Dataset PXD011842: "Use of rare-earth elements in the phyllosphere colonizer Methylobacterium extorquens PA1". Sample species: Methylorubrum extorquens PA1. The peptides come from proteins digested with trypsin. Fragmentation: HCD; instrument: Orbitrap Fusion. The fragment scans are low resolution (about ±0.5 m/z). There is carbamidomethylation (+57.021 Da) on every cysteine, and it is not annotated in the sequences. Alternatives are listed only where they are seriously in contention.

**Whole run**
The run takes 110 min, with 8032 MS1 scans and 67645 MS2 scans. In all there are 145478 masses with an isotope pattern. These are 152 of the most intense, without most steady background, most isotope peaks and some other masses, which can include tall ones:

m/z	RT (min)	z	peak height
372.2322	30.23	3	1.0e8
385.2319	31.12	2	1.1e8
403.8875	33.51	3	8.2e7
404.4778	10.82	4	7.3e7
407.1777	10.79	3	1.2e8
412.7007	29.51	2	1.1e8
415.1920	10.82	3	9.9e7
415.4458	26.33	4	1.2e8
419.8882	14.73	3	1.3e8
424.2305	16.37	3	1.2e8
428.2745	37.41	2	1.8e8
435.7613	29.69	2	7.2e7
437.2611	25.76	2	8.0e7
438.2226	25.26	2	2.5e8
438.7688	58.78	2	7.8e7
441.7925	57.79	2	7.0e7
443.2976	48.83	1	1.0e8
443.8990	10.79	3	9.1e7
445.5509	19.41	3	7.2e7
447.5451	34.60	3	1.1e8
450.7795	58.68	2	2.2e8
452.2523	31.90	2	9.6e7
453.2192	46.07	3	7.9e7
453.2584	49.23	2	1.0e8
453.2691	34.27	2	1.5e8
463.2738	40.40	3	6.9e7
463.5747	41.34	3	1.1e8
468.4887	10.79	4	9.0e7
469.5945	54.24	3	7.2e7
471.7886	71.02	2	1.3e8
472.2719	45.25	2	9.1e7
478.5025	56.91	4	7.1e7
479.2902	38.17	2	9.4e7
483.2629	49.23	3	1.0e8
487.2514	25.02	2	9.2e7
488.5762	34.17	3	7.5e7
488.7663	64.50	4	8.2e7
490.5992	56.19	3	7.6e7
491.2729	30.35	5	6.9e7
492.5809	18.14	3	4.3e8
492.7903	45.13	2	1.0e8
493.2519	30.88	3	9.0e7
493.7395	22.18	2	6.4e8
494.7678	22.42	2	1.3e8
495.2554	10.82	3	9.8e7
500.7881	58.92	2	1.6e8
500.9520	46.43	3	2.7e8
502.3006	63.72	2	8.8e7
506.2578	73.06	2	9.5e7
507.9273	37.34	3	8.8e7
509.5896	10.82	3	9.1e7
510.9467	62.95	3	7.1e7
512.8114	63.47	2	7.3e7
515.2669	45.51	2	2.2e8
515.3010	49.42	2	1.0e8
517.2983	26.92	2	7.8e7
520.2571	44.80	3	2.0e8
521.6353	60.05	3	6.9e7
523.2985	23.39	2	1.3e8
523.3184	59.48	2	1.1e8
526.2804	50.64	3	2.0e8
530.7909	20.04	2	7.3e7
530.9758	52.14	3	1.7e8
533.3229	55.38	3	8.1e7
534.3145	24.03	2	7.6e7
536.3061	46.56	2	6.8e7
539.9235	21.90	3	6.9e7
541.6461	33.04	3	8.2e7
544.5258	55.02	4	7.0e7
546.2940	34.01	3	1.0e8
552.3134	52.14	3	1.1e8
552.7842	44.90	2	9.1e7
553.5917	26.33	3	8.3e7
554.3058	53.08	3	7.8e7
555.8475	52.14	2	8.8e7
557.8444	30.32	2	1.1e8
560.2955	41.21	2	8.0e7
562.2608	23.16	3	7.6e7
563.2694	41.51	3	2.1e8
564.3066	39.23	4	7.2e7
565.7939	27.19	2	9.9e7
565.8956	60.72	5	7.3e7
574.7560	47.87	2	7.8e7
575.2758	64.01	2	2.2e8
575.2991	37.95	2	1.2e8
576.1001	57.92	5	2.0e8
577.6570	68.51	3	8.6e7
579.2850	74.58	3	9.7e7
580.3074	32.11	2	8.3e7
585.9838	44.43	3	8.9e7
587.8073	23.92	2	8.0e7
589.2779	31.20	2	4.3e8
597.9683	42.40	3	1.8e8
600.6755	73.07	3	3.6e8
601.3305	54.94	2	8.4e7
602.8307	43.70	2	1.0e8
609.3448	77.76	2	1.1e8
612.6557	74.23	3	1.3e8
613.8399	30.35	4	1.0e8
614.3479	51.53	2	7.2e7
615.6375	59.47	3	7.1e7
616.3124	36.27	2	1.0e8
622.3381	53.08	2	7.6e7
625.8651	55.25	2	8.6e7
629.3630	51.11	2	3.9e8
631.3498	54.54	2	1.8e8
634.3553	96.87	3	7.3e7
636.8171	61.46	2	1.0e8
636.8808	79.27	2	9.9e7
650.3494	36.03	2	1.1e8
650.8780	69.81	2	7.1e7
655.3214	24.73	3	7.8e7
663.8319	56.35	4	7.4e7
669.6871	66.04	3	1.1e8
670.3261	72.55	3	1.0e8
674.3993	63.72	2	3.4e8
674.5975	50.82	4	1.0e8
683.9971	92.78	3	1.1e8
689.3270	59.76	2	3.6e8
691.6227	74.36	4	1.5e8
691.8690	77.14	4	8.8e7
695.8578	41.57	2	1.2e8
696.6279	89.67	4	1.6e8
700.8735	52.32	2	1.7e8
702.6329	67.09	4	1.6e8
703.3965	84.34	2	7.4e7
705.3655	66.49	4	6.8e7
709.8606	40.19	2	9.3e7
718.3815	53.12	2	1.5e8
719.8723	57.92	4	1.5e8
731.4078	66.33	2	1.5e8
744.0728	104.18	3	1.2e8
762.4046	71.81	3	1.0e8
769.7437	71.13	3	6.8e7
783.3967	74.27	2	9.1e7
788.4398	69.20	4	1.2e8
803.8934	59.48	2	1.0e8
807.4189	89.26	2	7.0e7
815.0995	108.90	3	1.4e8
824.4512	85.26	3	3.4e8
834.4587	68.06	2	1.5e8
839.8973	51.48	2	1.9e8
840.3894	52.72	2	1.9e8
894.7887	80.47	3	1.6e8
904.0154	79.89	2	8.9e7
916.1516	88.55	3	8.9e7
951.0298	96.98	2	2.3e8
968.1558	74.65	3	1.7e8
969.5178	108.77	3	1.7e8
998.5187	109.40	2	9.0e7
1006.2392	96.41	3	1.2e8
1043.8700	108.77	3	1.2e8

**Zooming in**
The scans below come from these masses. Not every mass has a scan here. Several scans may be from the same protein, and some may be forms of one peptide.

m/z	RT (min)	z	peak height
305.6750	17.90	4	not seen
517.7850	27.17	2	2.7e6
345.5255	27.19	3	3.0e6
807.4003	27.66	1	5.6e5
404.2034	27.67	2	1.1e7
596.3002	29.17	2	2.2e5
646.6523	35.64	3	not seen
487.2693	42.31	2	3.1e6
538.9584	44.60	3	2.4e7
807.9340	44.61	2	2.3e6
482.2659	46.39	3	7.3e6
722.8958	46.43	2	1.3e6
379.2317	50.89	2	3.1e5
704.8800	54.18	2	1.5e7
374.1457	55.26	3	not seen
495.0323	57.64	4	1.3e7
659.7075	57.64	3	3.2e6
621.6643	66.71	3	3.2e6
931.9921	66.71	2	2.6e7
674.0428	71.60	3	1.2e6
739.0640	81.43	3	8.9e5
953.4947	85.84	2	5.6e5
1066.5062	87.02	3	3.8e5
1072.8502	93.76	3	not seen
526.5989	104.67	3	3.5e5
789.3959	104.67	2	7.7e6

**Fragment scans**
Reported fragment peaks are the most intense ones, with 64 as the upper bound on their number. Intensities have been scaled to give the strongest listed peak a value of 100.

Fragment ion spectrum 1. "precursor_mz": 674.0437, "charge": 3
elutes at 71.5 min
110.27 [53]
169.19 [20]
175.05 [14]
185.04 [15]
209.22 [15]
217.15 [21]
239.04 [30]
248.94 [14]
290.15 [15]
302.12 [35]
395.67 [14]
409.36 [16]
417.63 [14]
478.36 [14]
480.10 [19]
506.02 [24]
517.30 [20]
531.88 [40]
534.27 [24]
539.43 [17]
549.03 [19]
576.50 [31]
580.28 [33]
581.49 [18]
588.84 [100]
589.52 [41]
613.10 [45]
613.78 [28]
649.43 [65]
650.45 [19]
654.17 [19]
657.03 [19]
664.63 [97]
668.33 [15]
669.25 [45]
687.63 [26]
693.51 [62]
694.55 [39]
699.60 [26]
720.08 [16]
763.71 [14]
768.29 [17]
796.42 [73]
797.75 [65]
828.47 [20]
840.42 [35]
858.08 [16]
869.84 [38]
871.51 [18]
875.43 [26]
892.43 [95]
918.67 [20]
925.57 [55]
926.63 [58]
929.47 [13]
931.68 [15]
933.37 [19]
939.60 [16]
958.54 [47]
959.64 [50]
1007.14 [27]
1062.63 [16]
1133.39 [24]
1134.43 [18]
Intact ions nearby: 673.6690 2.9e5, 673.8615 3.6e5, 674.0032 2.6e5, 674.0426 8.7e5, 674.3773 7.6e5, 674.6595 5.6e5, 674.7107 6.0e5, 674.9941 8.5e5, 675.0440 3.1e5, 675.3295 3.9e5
Plausible peptides: no peptide assigned

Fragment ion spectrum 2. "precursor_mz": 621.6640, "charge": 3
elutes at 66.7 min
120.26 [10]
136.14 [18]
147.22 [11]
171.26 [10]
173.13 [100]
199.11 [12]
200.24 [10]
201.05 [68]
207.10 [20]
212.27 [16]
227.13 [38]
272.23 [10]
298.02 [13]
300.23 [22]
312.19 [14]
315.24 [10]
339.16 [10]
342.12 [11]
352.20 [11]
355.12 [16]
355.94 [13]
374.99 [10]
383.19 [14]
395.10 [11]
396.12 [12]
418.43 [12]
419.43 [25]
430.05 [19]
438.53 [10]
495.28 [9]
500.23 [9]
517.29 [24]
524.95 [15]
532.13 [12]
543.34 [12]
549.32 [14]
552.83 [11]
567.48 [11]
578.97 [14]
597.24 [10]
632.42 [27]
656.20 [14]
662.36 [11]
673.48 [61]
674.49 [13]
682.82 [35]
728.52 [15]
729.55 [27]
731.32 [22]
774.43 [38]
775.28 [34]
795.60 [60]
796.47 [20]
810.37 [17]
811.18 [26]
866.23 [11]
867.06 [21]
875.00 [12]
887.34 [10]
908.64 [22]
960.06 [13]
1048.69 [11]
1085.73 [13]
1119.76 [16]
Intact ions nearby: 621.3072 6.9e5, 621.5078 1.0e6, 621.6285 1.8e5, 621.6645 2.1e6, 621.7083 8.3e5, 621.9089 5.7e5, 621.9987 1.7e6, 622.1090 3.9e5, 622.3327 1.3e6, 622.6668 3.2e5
Plausible peptides: {"SIVAEPEAGTIYDGTIVK": "99%"}
Ion assignments: 147.22 is y1, 517.29 is y5, 632.42 is y6, 795.60 is y7, 908.64 is y8, 682.82 is y13++, 201.05 is b2, 300.23 is b3, 500.23 is b5, 597.24 is b6, 173.13 is a2, 272.23 is a3, 673.48 is y13-H2O++ or b13++, 136.14 is immonium Y, 796.47 is y7 13C

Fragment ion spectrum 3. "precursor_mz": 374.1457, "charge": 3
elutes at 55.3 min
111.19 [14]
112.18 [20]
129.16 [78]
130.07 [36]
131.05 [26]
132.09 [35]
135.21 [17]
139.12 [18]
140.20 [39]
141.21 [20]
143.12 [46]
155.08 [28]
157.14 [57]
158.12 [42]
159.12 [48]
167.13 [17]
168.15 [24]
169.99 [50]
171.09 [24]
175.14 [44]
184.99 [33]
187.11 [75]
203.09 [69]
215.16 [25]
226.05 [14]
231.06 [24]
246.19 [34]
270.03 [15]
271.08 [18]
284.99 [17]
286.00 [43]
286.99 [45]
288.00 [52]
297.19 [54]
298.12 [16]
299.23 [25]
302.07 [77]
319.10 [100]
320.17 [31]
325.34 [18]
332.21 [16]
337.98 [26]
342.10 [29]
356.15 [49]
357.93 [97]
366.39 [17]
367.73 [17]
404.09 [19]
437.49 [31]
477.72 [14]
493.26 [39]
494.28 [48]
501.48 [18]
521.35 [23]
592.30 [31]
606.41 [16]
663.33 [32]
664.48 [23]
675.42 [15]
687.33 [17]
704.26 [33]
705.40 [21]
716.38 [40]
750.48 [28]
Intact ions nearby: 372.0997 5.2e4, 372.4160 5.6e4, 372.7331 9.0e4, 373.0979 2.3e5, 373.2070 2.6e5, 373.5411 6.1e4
Plausible peptides: no confident match

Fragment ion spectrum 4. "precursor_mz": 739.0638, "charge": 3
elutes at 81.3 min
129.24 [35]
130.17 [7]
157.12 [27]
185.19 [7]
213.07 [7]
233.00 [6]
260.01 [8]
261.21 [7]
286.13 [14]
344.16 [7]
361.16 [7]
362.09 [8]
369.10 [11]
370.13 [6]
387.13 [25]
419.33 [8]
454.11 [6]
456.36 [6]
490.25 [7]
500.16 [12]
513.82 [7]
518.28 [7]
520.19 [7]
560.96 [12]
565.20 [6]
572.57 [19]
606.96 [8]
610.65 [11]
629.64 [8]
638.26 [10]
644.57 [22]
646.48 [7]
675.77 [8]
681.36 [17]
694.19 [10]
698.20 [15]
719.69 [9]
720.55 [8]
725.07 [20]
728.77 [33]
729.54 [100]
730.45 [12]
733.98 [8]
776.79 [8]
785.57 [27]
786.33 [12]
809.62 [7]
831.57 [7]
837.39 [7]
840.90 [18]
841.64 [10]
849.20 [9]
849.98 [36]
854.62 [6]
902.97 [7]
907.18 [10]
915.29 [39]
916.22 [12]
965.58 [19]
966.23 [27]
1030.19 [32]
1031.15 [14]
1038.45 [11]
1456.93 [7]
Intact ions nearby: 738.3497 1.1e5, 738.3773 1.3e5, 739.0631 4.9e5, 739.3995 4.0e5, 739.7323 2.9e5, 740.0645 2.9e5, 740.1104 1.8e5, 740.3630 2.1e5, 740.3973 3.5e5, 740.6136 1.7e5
Plausible peptides: {"(carb)-IETMQIPTDKIRDVIGTGGK": "90%"}
Ion assignments: 362.09 is y4, 419.33 is y5, 572.57 is y11++, 454.11 is y13+++, 1456.93 is y14, 728.77 is y14++, 785.57 is y15++, 849.98 is y16++, 915.29 is y17++, 610.65 is y17+++, 965.58 is y18++, 1030.19 is y19++, 157.12 is b1, 286.13 is b2, 387.13 is b3, 518.28 is b4, 344.16 is y4-H2O, 369.10 is b3-H2O, 500.16 is b4-H2O, 490.25 is a4, 129.24 is a1 or y1-H2O

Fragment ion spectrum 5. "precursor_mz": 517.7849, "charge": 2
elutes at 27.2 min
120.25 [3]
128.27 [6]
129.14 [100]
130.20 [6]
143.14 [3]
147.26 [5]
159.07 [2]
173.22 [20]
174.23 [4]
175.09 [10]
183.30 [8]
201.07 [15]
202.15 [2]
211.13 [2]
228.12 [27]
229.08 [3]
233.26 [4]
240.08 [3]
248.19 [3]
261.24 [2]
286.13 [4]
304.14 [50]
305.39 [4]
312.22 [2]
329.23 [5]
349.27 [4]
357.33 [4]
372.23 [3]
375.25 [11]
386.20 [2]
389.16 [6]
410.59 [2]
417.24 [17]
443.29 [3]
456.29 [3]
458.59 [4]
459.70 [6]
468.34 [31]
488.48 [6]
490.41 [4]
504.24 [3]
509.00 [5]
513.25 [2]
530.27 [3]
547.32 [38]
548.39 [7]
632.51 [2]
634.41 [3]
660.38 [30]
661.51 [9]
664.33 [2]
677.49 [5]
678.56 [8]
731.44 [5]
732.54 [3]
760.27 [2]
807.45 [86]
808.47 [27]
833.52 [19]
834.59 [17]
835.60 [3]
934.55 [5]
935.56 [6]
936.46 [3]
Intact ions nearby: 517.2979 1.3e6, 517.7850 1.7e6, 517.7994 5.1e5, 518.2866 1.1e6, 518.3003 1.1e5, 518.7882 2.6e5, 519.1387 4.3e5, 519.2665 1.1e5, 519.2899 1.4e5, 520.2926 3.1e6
Plausible peptides: {"VKFLGADER": "99%"}
Ion assignments: 175.09 is y1, 304.14 is y2, 490.41 is y4, 547.32 is y5, 660.38 is y6, 807.45 is y7, 935.56 is y8, 468.34 is y8++, 228.12 is b2, 375.25 is b3, 488.48 is b4, 731.44 is b7, 286.13 is y2-H2O, 530.27 is y5-NH3, 211.13 is b2-NH3, 357.33 is b3-H2O, 120.25 is immonium F, 548.39 is y5 13C, 661.51 is y6 13C, 808.47 is y7 13C, 936.46 is y8 13C

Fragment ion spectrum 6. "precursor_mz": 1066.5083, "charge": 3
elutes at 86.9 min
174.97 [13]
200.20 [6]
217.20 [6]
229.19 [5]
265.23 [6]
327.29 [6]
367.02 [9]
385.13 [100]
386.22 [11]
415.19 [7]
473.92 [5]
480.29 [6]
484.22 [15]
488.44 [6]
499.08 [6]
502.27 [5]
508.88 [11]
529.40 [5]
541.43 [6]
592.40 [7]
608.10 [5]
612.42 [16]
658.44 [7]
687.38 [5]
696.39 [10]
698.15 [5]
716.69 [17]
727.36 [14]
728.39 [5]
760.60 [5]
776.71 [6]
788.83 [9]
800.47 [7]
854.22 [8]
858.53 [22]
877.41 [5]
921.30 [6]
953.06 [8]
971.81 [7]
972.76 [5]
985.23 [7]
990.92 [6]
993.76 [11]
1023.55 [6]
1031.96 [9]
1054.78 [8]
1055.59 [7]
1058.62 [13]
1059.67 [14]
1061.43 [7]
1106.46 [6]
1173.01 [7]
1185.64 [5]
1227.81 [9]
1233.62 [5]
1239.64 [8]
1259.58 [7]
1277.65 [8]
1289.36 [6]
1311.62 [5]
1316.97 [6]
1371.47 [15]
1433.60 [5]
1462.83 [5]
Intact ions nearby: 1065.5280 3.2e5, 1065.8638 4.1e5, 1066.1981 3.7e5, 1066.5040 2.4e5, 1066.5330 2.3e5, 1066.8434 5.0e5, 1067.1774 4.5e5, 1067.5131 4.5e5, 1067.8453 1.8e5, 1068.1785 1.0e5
Plausible peptides: {"VVSEITESNGSSSMASVCGGSLSLMDAGVPLR": "90%"}
Ion assignments: 174.97 is y1, 385.13 is y3, 484.22 is y4, 541.43 is y5, 612.42 is y6, 727.36 is y7, 858.53 is y8, 1058.62 is y10, 658.44 is y13++, 415.19 is b4, 508.88 is b10++, 1277.65 is b13, 1259.58 is b13-H2O, 1061.43 is b22-H2O++, 386.22 is y3 13C, 728.39 is y7 13C

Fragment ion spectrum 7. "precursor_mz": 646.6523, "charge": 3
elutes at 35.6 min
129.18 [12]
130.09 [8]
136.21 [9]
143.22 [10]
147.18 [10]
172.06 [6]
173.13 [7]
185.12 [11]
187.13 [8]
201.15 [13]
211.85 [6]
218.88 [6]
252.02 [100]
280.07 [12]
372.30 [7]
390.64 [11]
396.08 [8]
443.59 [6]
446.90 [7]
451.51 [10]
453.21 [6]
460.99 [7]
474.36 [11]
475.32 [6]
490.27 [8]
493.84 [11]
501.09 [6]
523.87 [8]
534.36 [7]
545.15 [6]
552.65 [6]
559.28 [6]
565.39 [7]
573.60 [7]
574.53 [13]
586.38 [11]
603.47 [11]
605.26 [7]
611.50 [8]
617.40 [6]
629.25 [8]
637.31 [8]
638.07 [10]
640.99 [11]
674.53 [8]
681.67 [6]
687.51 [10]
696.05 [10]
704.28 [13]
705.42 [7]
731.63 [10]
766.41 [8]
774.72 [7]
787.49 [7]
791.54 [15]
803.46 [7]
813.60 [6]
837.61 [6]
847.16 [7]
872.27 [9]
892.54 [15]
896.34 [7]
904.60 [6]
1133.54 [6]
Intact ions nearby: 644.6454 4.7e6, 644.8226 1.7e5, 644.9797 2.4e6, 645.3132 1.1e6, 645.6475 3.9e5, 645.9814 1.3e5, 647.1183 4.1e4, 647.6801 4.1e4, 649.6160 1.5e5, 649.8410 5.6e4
Plausible peptides: {"LSM(ox)KVVDQETGEDLTEK": "99%"}
Ion assignments: 147.18 is y1, 490.27 is y4, 605.26 is y5, 791.54 is y7, 892.54 is y8, 446.90 is y8++, 201.15 is b2, 674.53 is b6, 523.87 is b9++, 574.53 is b10++, 129.18 is y1-H2O, 173.13 is a2, 640.99 is precursor-H2O+++

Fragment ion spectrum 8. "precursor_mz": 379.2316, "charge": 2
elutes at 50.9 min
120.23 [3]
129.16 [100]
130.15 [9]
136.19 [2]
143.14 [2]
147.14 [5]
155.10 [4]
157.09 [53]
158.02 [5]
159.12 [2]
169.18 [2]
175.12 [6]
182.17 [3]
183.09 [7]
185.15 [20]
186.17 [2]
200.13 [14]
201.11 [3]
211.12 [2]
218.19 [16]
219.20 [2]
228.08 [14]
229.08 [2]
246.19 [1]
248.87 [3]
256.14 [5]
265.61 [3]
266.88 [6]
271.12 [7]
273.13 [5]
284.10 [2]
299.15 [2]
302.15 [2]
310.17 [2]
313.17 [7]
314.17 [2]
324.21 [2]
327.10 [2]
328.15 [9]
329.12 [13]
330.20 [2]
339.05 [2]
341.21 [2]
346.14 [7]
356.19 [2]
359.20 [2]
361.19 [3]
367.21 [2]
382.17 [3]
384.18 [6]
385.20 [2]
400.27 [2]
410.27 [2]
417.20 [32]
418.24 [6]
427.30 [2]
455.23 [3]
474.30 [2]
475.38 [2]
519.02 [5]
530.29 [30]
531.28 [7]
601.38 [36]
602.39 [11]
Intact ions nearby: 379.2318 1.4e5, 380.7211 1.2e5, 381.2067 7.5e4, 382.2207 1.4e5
Plausible peptides: {"(carb)-IALAQAK": "85%", "anything else": "15%"}
Ion assignments: 147.14 is y1, 218.19 is y2, 346.14 is y3, 417.20 is y4, 530.29 is y5, 601.38 is y6, 157.09 is b1, 228.08 is b2, 341.21 is b3, 328.15 is y3-H2O, 329.12 is y3-NH3, 400.27 is y4-NH3, 129.16 is a1, 313.17 is a3, 200.13 is a2 or y2-H2O, 418.24 is y4 13C, 531.28 is y5 13C, 602.39 is y6 13C

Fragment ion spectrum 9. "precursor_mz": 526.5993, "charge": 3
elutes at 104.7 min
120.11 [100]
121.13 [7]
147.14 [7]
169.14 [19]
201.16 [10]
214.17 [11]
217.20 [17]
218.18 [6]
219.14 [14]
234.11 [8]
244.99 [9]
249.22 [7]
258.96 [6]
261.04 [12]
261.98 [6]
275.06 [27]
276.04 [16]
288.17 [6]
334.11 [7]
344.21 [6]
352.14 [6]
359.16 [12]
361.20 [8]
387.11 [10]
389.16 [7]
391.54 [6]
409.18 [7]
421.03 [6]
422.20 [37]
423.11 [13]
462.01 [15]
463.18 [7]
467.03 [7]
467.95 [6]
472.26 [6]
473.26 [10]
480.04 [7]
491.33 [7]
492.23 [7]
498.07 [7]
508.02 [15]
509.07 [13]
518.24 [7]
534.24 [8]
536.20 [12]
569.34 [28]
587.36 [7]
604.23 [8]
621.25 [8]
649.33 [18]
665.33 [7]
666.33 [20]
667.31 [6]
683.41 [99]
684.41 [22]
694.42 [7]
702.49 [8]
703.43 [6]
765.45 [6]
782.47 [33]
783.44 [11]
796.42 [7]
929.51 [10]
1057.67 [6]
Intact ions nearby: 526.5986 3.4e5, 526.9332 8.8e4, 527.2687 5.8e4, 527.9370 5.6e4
Plausible peptides: {"IMEFGAFVNFFGAK": "99%"}
Ion assignments: 147.14 is y1, 275.06 is y3, 422.20 is y4, 569.34 is y5, 683.41 is y6, 782.47 is y7, 929.51 is y8, 1057.67 is y10, 649.33 is b6, 796.42 is b7, 201.16 is y2-NH3, 665.33 is y6-H2O, 666.33 is y6-NH3, 765.45 is y7-NH3, 217.20 is a2, 120.11 is immonium F, 423.11 is y4 13C, 684.41 is y6 13C, 783.44 is y7 13C

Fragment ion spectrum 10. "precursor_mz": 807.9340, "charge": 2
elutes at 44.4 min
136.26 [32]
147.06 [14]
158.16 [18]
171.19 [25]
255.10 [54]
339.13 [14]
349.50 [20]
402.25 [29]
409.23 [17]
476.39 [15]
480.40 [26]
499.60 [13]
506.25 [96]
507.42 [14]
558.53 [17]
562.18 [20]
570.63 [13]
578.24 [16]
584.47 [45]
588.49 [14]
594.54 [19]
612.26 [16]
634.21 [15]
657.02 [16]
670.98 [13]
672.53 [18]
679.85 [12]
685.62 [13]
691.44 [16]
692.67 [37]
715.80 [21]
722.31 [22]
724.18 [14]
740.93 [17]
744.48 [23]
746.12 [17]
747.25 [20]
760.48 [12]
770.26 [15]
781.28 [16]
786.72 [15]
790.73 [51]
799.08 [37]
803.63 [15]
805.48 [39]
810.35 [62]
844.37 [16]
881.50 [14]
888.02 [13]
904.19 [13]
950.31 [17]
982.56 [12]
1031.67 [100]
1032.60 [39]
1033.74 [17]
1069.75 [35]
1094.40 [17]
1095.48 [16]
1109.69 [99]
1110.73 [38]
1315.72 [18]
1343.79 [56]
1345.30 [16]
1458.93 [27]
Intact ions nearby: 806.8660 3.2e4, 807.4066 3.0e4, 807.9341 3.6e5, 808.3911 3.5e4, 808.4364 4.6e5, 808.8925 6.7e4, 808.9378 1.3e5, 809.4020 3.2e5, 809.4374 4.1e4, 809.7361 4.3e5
Plausible peptides: {"ALTAARPELGEYAPR": "99%"}
Ion assignments: 506.25 is y4, 692.67 is y6, 805.48 is y7, 1031.67 is y9, 594.54 is y10++, 584.47 is b6, 810.35 is b8, 1109.69 is b11, 1343.79 is b13, 672.53 is b13++, 158.16 is y1-NH3, 339.13 is b4-H2O, 799.08 is precursor-H2O++, 136.26 is immonium Y, 507.42 is y4 13C, 1032.60 is y9 13C, 1110.73 is b11 13C

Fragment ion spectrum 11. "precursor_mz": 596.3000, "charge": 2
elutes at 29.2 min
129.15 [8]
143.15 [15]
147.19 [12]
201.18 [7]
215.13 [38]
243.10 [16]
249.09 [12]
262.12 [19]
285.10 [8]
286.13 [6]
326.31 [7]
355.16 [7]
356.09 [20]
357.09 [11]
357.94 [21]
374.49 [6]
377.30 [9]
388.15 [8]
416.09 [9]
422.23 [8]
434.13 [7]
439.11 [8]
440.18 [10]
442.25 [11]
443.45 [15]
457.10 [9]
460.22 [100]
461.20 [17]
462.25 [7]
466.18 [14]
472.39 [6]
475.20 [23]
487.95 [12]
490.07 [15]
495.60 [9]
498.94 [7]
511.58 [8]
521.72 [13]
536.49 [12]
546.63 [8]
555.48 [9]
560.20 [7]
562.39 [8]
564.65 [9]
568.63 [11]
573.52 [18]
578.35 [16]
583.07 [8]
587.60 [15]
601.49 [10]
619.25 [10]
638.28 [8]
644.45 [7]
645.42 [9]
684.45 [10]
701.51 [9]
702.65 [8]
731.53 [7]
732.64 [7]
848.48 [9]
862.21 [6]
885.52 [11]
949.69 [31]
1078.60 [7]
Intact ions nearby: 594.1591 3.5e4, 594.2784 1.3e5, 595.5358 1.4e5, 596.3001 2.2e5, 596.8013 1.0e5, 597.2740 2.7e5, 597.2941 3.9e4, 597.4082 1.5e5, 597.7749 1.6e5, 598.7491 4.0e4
Plausible peptides: {"IETM(ox)QIPTDK": "99%"}
Ion assignments: 147.19 is y1, 262.12 is y2, 460.22 is y4, 573.52 is y5, 701.51 is y6, 848.48 is y7, 949.69 is y8, 475.20 is y8++, 1078.60 is y9, 243.10 is b2, 619.25 is b5, 129.15 is y1-H2O, 442.25 is y4-H2O, 684.45 is y6-NH3, 326.31 is b3-H2O, 215.13 is a2, 587.60 is precursor-H2O++, 461.20 is y4 13C

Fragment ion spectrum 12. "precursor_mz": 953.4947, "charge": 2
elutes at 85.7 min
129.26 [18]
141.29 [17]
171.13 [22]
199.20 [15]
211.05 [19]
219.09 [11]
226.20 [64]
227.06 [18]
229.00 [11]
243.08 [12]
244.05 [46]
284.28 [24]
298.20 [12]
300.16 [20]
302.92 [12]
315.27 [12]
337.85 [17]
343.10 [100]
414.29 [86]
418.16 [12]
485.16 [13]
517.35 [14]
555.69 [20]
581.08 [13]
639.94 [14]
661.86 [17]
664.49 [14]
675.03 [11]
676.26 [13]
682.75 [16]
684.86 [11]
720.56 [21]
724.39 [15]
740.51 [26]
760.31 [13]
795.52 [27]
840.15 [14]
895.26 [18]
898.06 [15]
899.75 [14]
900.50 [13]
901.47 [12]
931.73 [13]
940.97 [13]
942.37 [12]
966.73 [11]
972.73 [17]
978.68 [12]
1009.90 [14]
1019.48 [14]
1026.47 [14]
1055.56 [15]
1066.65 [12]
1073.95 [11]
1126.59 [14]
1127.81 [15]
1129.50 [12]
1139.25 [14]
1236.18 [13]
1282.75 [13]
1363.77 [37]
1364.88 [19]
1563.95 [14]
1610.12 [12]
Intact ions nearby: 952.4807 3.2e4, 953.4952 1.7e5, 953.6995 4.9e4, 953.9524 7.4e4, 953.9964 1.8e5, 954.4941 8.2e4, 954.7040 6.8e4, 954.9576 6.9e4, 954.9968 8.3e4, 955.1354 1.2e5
Against scan 2, the neutral mass is about 43.00 Da heavier. Shared peaks include that scan's y5 and y7. Shifted by that mass: scan 2's b2 to 244.05, b3 to 343.10.
Plausible peptides: {"(carb)-SIVAEPEAGTIYDGTIVK": "90%"}
Ion assignments: 517.35 is y5, 795.52 is y7, 1066.65 is y10, 1363.77 is y13, 1563.95 is y15, 244.05 is b2, 343.10 is b3, 414.29 is b4, 226.20 is b2-H2O, 315.27 is a3, 1364.88 is y13 13C

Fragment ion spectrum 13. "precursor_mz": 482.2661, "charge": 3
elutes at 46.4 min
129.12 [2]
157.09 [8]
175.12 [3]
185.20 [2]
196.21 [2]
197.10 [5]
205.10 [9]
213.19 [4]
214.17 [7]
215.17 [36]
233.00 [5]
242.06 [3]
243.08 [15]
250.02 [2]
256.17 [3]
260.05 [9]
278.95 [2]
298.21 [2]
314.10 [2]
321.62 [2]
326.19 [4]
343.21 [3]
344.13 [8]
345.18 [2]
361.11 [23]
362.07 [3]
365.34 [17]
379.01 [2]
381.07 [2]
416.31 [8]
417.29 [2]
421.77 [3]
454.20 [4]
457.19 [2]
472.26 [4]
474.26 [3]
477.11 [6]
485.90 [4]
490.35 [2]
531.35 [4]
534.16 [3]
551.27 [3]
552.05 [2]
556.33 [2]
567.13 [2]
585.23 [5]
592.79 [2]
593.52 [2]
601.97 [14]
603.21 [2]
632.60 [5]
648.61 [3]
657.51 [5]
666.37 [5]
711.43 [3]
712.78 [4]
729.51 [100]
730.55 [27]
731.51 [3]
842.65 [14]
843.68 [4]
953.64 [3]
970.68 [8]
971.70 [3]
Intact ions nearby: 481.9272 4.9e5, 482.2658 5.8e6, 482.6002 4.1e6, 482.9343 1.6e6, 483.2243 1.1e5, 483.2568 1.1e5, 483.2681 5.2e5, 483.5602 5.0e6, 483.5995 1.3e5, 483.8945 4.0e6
Plausible peptides: {"IETMQIPTDKIR": "99%"}
Ion assignments: 175.12 is y1, 416.31 is y3, 531.35 is y4, 632.60 is y5, 729.51 is y6, 365.34 is y6++, 842.65 is y7, 421.77 is y7++, 970.68 is y8, 485.90 is y8++, 601.97 is y10++, 666.37 is y11++, 243.08 is b2, 344.13 is b3, 326.19 is b3-H2O, 215.17 is a2, 417.29 is y3 13C, 730.55 is y6 13C, 843.68 is y7 13C, 971.70 is y8 13C

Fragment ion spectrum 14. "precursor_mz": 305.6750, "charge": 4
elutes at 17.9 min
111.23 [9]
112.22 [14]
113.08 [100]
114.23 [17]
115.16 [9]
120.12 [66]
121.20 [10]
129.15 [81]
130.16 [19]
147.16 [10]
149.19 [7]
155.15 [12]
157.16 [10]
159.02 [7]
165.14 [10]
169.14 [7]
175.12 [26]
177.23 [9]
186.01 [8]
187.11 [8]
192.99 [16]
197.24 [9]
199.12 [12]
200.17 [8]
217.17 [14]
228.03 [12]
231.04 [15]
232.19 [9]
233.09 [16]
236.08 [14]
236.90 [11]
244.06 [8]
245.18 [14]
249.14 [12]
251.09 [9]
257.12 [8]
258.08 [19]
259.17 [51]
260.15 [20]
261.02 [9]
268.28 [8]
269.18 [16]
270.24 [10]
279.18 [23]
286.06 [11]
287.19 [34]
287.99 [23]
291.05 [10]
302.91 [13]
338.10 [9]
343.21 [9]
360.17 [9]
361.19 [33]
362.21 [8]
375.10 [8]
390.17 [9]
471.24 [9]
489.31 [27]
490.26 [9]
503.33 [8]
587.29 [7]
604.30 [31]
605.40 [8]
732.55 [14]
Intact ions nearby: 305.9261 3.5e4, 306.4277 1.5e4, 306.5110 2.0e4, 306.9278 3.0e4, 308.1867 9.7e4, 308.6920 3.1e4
Plausible peptides: {"VKFLGADERGK": "99%"}
Ion assignments: 147.16 is y1, 360.17 is y3, 489.31 is y4, 604.30 is y5, 302.91 is y5++, 129.15 is y1-H2O, 587.29 is y5-NH3, 471.24 is b4-NH3 or y4-H2O, 120.12 is immonium F, 490.26 is y4 13C, 605.40 is y5 13C

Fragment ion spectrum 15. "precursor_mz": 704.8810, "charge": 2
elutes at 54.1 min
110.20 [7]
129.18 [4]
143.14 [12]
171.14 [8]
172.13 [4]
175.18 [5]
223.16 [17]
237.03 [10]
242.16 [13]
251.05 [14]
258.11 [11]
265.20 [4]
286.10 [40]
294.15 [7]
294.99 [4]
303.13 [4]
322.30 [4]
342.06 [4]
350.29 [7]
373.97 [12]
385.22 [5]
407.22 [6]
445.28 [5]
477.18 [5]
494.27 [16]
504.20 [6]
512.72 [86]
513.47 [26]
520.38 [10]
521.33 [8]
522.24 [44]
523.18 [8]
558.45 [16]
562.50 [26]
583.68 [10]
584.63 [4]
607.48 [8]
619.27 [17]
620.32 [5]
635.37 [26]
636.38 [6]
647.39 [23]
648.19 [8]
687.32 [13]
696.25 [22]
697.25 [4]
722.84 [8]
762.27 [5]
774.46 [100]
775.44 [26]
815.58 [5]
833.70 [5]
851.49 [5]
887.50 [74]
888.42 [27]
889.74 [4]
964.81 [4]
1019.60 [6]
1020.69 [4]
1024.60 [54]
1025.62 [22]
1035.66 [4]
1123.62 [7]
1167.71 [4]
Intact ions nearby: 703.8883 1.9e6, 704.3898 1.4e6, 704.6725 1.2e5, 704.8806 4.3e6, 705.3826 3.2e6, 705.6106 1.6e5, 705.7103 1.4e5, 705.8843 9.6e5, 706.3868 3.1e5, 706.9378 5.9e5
Plausible peptides: {"DGLVHISELAAQR": "99%"}
Ion assignments: 175.18 is y1, 303.13 is y2, 445.28 is y4, 558.45 is y5, 687.32 is y6, 774.46 is y7, 887.50 is y8, 1024.60 is y9, 512.72 is y9++, 1123.62 is y10, 562.50 is y10++, 647.39 is y12++, 286.10 is b3, 385.22 is b4, 522.24 is b5, 635.37 is b6, 851.49 is b8, 1035.66 is b10, 504.20 is b5-H2O, 258.11 is a3, 494.27 is a5, 110.20 is immonium H, 523.18 is b5 13C, 636.38 is b6 13C, 775.44 is y7 13C, 888.42 is y8 13C, 1025.62 is y9 13C

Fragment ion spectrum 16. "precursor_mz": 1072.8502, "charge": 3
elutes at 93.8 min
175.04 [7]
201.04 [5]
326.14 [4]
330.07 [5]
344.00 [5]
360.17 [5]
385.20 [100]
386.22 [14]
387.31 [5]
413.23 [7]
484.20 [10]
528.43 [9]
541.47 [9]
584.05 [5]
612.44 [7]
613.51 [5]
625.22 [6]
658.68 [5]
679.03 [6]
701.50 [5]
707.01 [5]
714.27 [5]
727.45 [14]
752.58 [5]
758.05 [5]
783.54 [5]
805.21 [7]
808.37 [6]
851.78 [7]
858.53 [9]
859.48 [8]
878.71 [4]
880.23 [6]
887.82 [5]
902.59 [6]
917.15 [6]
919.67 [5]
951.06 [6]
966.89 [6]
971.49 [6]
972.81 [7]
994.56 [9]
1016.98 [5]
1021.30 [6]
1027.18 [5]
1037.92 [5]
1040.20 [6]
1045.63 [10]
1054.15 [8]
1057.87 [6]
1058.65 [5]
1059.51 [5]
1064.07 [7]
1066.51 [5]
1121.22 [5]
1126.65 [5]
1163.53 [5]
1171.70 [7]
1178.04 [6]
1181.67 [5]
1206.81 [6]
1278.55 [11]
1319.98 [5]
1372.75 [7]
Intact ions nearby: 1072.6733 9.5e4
Plausible peptides: {"VVSEITESNGSSSM(ox)ASVCGGSLSLMDAGVPLR picked at isotope +3": "75%", "VVSEITESN(deam)GSSSM(ox)ASVCGGSLSLMDAGVPLR picked at isotope +2": "15%"}
Ion assignments for the first candidate: 175.04 is y1, 385.20 is y3, 484.20 is y4, 541.47 is y5, 612.44 is y6, 727.45 is y7, 858.53 is y8, 971.49 is y9, 1171.70 is y11, 1372.75 is y14, 528.43 is b5, 386.22 is y3 13C

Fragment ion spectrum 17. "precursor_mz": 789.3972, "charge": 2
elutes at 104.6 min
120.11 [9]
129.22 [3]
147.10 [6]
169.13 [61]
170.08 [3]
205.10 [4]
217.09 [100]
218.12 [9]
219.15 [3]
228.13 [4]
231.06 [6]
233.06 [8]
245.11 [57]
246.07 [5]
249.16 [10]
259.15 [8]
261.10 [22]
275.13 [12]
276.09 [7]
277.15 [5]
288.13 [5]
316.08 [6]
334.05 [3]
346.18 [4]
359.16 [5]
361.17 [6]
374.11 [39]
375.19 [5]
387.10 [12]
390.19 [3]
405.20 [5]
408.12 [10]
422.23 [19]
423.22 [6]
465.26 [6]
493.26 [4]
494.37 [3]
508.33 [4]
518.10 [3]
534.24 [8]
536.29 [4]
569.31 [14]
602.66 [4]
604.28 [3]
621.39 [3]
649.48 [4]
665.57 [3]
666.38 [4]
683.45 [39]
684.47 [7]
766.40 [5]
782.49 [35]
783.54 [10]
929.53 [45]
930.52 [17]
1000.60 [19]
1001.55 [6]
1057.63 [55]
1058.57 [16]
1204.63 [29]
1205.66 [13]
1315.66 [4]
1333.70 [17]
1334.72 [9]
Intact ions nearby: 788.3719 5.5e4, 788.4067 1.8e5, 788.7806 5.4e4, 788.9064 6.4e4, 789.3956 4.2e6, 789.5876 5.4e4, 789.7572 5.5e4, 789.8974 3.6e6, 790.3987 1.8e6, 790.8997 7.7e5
Same neutral mass as scan 9, at another charge and at about the same time. The peaks in common include that scan's y1, y3, y4, y5, y6, y7, y8 and y10.
Plausible peptides: {"IMEFGAFVNFFGAK": "99%"}
Ion assignments: 147.10 is y1, 218.12 is y2, 275.13 is y3, 422.23 is y4, 569.31 is y5, 683.45 is y6, 782.49 is y7, 929.53 is y8, 465.26 is y8++, 1000.60 is y9, 1057.63 is y10, 1204.63 is y11, 1333.70 is y12, 245.11 is b2, 374.11 is b3, 405.20 is y4-NH3, 666.38 is y6-NH3, 1315.66 is y12-H2O, 228.13 is b2-NH3, 217.09 is a2, 346.18 is a3, 493.26 is a4, 621.39 is a6, 120.11 is immonium F, 375.19 is b3 13C, 423.22 is y4 13C, 684.47 is y6 13C, 783.54 is y7 13C, 930.52 is y8 13C, 1001.55 is y9 13C, 1058.57 is y10 13C, 1205.66 is y11 13C, 1334.72 is y12 13C

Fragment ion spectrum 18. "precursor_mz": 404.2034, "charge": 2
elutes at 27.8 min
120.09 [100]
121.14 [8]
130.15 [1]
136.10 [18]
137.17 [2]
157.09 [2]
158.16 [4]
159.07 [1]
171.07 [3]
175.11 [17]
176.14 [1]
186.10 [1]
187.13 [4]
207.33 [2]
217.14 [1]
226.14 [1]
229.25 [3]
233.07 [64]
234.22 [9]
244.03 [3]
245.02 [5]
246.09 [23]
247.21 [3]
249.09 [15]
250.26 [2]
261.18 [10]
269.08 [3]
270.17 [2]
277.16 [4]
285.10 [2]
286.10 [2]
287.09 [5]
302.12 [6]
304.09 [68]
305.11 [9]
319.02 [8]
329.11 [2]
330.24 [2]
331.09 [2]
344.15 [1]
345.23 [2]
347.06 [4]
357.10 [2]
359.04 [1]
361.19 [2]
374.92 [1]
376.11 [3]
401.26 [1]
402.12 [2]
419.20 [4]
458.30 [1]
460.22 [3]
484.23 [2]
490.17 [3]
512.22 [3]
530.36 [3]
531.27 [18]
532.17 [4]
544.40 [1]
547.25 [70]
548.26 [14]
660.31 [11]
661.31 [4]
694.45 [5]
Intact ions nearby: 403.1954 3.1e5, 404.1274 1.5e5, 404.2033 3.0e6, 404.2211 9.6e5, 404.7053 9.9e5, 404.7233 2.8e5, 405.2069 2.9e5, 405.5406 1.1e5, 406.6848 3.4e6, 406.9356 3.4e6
Relative to scan 5, this peptide measures about 227.16 Da lighter. The peaks in common include scan 5's y1, y2, y4, y5 and y6. Shifted by that mass: that scan's b4 to 261.18 (b2 here).
Plausible peptides: {"FLGADER": "99%"}
Ion assignments: 175.11 is y1, 304.09 is y2, 419.20 is y3, 490.17 is y4, 246.09 is y4++, 547.25 is y5, 660.31 is y6, 261.18 is b2, 158.16 is y1-NH3, 287.09 is y2-NH3, 402.12 is y3-NH3, 233.07 is a2, 361.19 is a4, 548.26 is y5 13C, 661.31 is y6 13C

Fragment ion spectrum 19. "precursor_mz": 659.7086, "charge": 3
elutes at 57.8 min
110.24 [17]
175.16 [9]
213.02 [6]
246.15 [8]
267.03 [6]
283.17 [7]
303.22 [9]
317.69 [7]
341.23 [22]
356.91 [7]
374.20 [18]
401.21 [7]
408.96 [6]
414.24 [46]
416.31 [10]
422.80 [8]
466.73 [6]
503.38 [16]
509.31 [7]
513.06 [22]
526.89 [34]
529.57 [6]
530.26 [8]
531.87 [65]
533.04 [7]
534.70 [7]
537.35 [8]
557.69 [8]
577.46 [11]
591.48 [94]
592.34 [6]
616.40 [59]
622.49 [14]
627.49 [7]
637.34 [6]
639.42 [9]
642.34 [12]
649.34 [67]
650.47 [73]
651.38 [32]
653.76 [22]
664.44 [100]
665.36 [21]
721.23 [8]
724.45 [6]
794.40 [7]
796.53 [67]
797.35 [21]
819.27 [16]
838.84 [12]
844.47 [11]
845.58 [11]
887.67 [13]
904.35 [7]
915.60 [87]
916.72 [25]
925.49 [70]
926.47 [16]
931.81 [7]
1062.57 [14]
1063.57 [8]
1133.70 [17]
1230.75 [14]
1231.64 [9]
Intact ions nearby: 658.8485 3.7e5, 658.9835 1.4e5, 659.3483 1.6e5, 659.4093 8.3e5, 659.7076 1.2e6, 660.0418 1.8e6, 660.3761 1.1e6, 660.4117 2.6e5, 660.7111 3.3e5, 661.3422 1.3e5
Plausible peptides: {"AIRPVLPPAHEFPYTIR": "99%"}
Ion assignments: 175.16 is y1, 649.34 is y5, 796.53 is y6, 925.49 is y7, 1062.57 is y8, 531.87 is y8++, 1133.70 is y9, 1230.75 is y10, 664.44 is y11++, 721.23 is y12++, 819.27 is y14++, 341.23 is b3, 537.35 is b5, 650.47 is b6, 374.20 is b7++, 844.47 is b8, 422.80 is b8++, 915.60 is b9, 526.89 is b10++, 591.48 is b11++, 845.58 is b15++, 509.31 is a5, 622.49 is a6, 653.76 is precursor-H2O+++, 110.24 is immonium H, 651.38 is b6 13C, 797.35 is y6 13C, 916.72 is b9 13C, 926.47 is y7 13C, 1063.57 is y8 13C, 1231.64 is y10 13C

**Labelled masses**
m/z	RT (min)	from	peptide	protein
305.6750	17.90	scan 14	VKFLGADERGK	pnp
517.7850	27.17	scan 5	VKFLGADER	pnp
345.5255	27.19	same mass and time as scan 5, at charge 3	VKFLGADER	pnp
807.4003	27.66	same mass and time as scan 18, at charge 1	FLGADER	pnp
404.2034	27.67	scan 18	FLGADER	pnp
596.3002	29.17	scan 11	IETM(ox)QIPTDK	pnp
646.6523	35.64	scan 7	LSM(ox)KVVDQETGEDLTEK	pnp
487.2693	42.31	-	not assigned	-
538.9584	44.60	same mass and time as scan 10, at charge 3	ALTAARPELGEYAPR	pnp
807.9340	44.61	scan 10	ALTAARPELGEYAPR	pnp
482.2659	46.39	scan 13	IETMQIPTDKIR	pnp
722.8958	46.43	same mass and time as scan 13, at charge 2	IETMQIPTDKIR	pnp
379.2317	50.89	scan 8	(carb)-IALAQAK	pnp
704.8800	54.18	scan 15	DGLVHISELAAQR	pnp
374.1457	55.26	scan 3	not assigned	-
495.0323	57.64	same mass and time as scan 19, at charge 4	AIRPVLPPAHEFPYTIR	pnp
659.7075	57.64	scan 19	AIRPVLPPAHEFPYTIR	pnp
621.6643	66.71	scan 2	SIVAEPEAGTIYDGTIVK	pnp
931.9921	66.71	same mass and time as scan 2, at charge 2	SIVAEPEAGTIYDGTIVK	pnp
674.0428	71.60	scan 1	not assigned	-
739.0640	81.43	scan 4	(carb)-IETMQIPTDKIRDVIGTGGK	pnp
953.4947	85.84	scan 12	(carb)-SIVAEPEAGTIYDGTIVK	pnp
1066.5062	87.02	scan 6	VVSEITESNGSSSMASVCGGSLSLMDAGVPLR	pnp
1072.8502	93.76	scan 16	VVSEITESNGSSSM(ox)ASVCGGSLSLMDAGVPLR picked at isotope +3 (uncertain)	pnp
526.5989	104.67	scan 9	IMEFGAFVNFFGAK	pnp
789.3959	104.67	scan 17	IMEFGAFVNFFGAK	pnp

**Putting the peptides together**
- Scans 2, 4, 5, 6, 7, 8, 9, 10, 11, 12, 13, 14, 15, 16, 17, 18 and 19: 14 peptides of Polyribonucleotide nucleotidyltransferase (pnp, A9W8P8, Methylorubrum extorquens). These scans cover residues 411-459, 522-528, 541-575, 615-659, 675-685 and 688-704 of its 745 residues.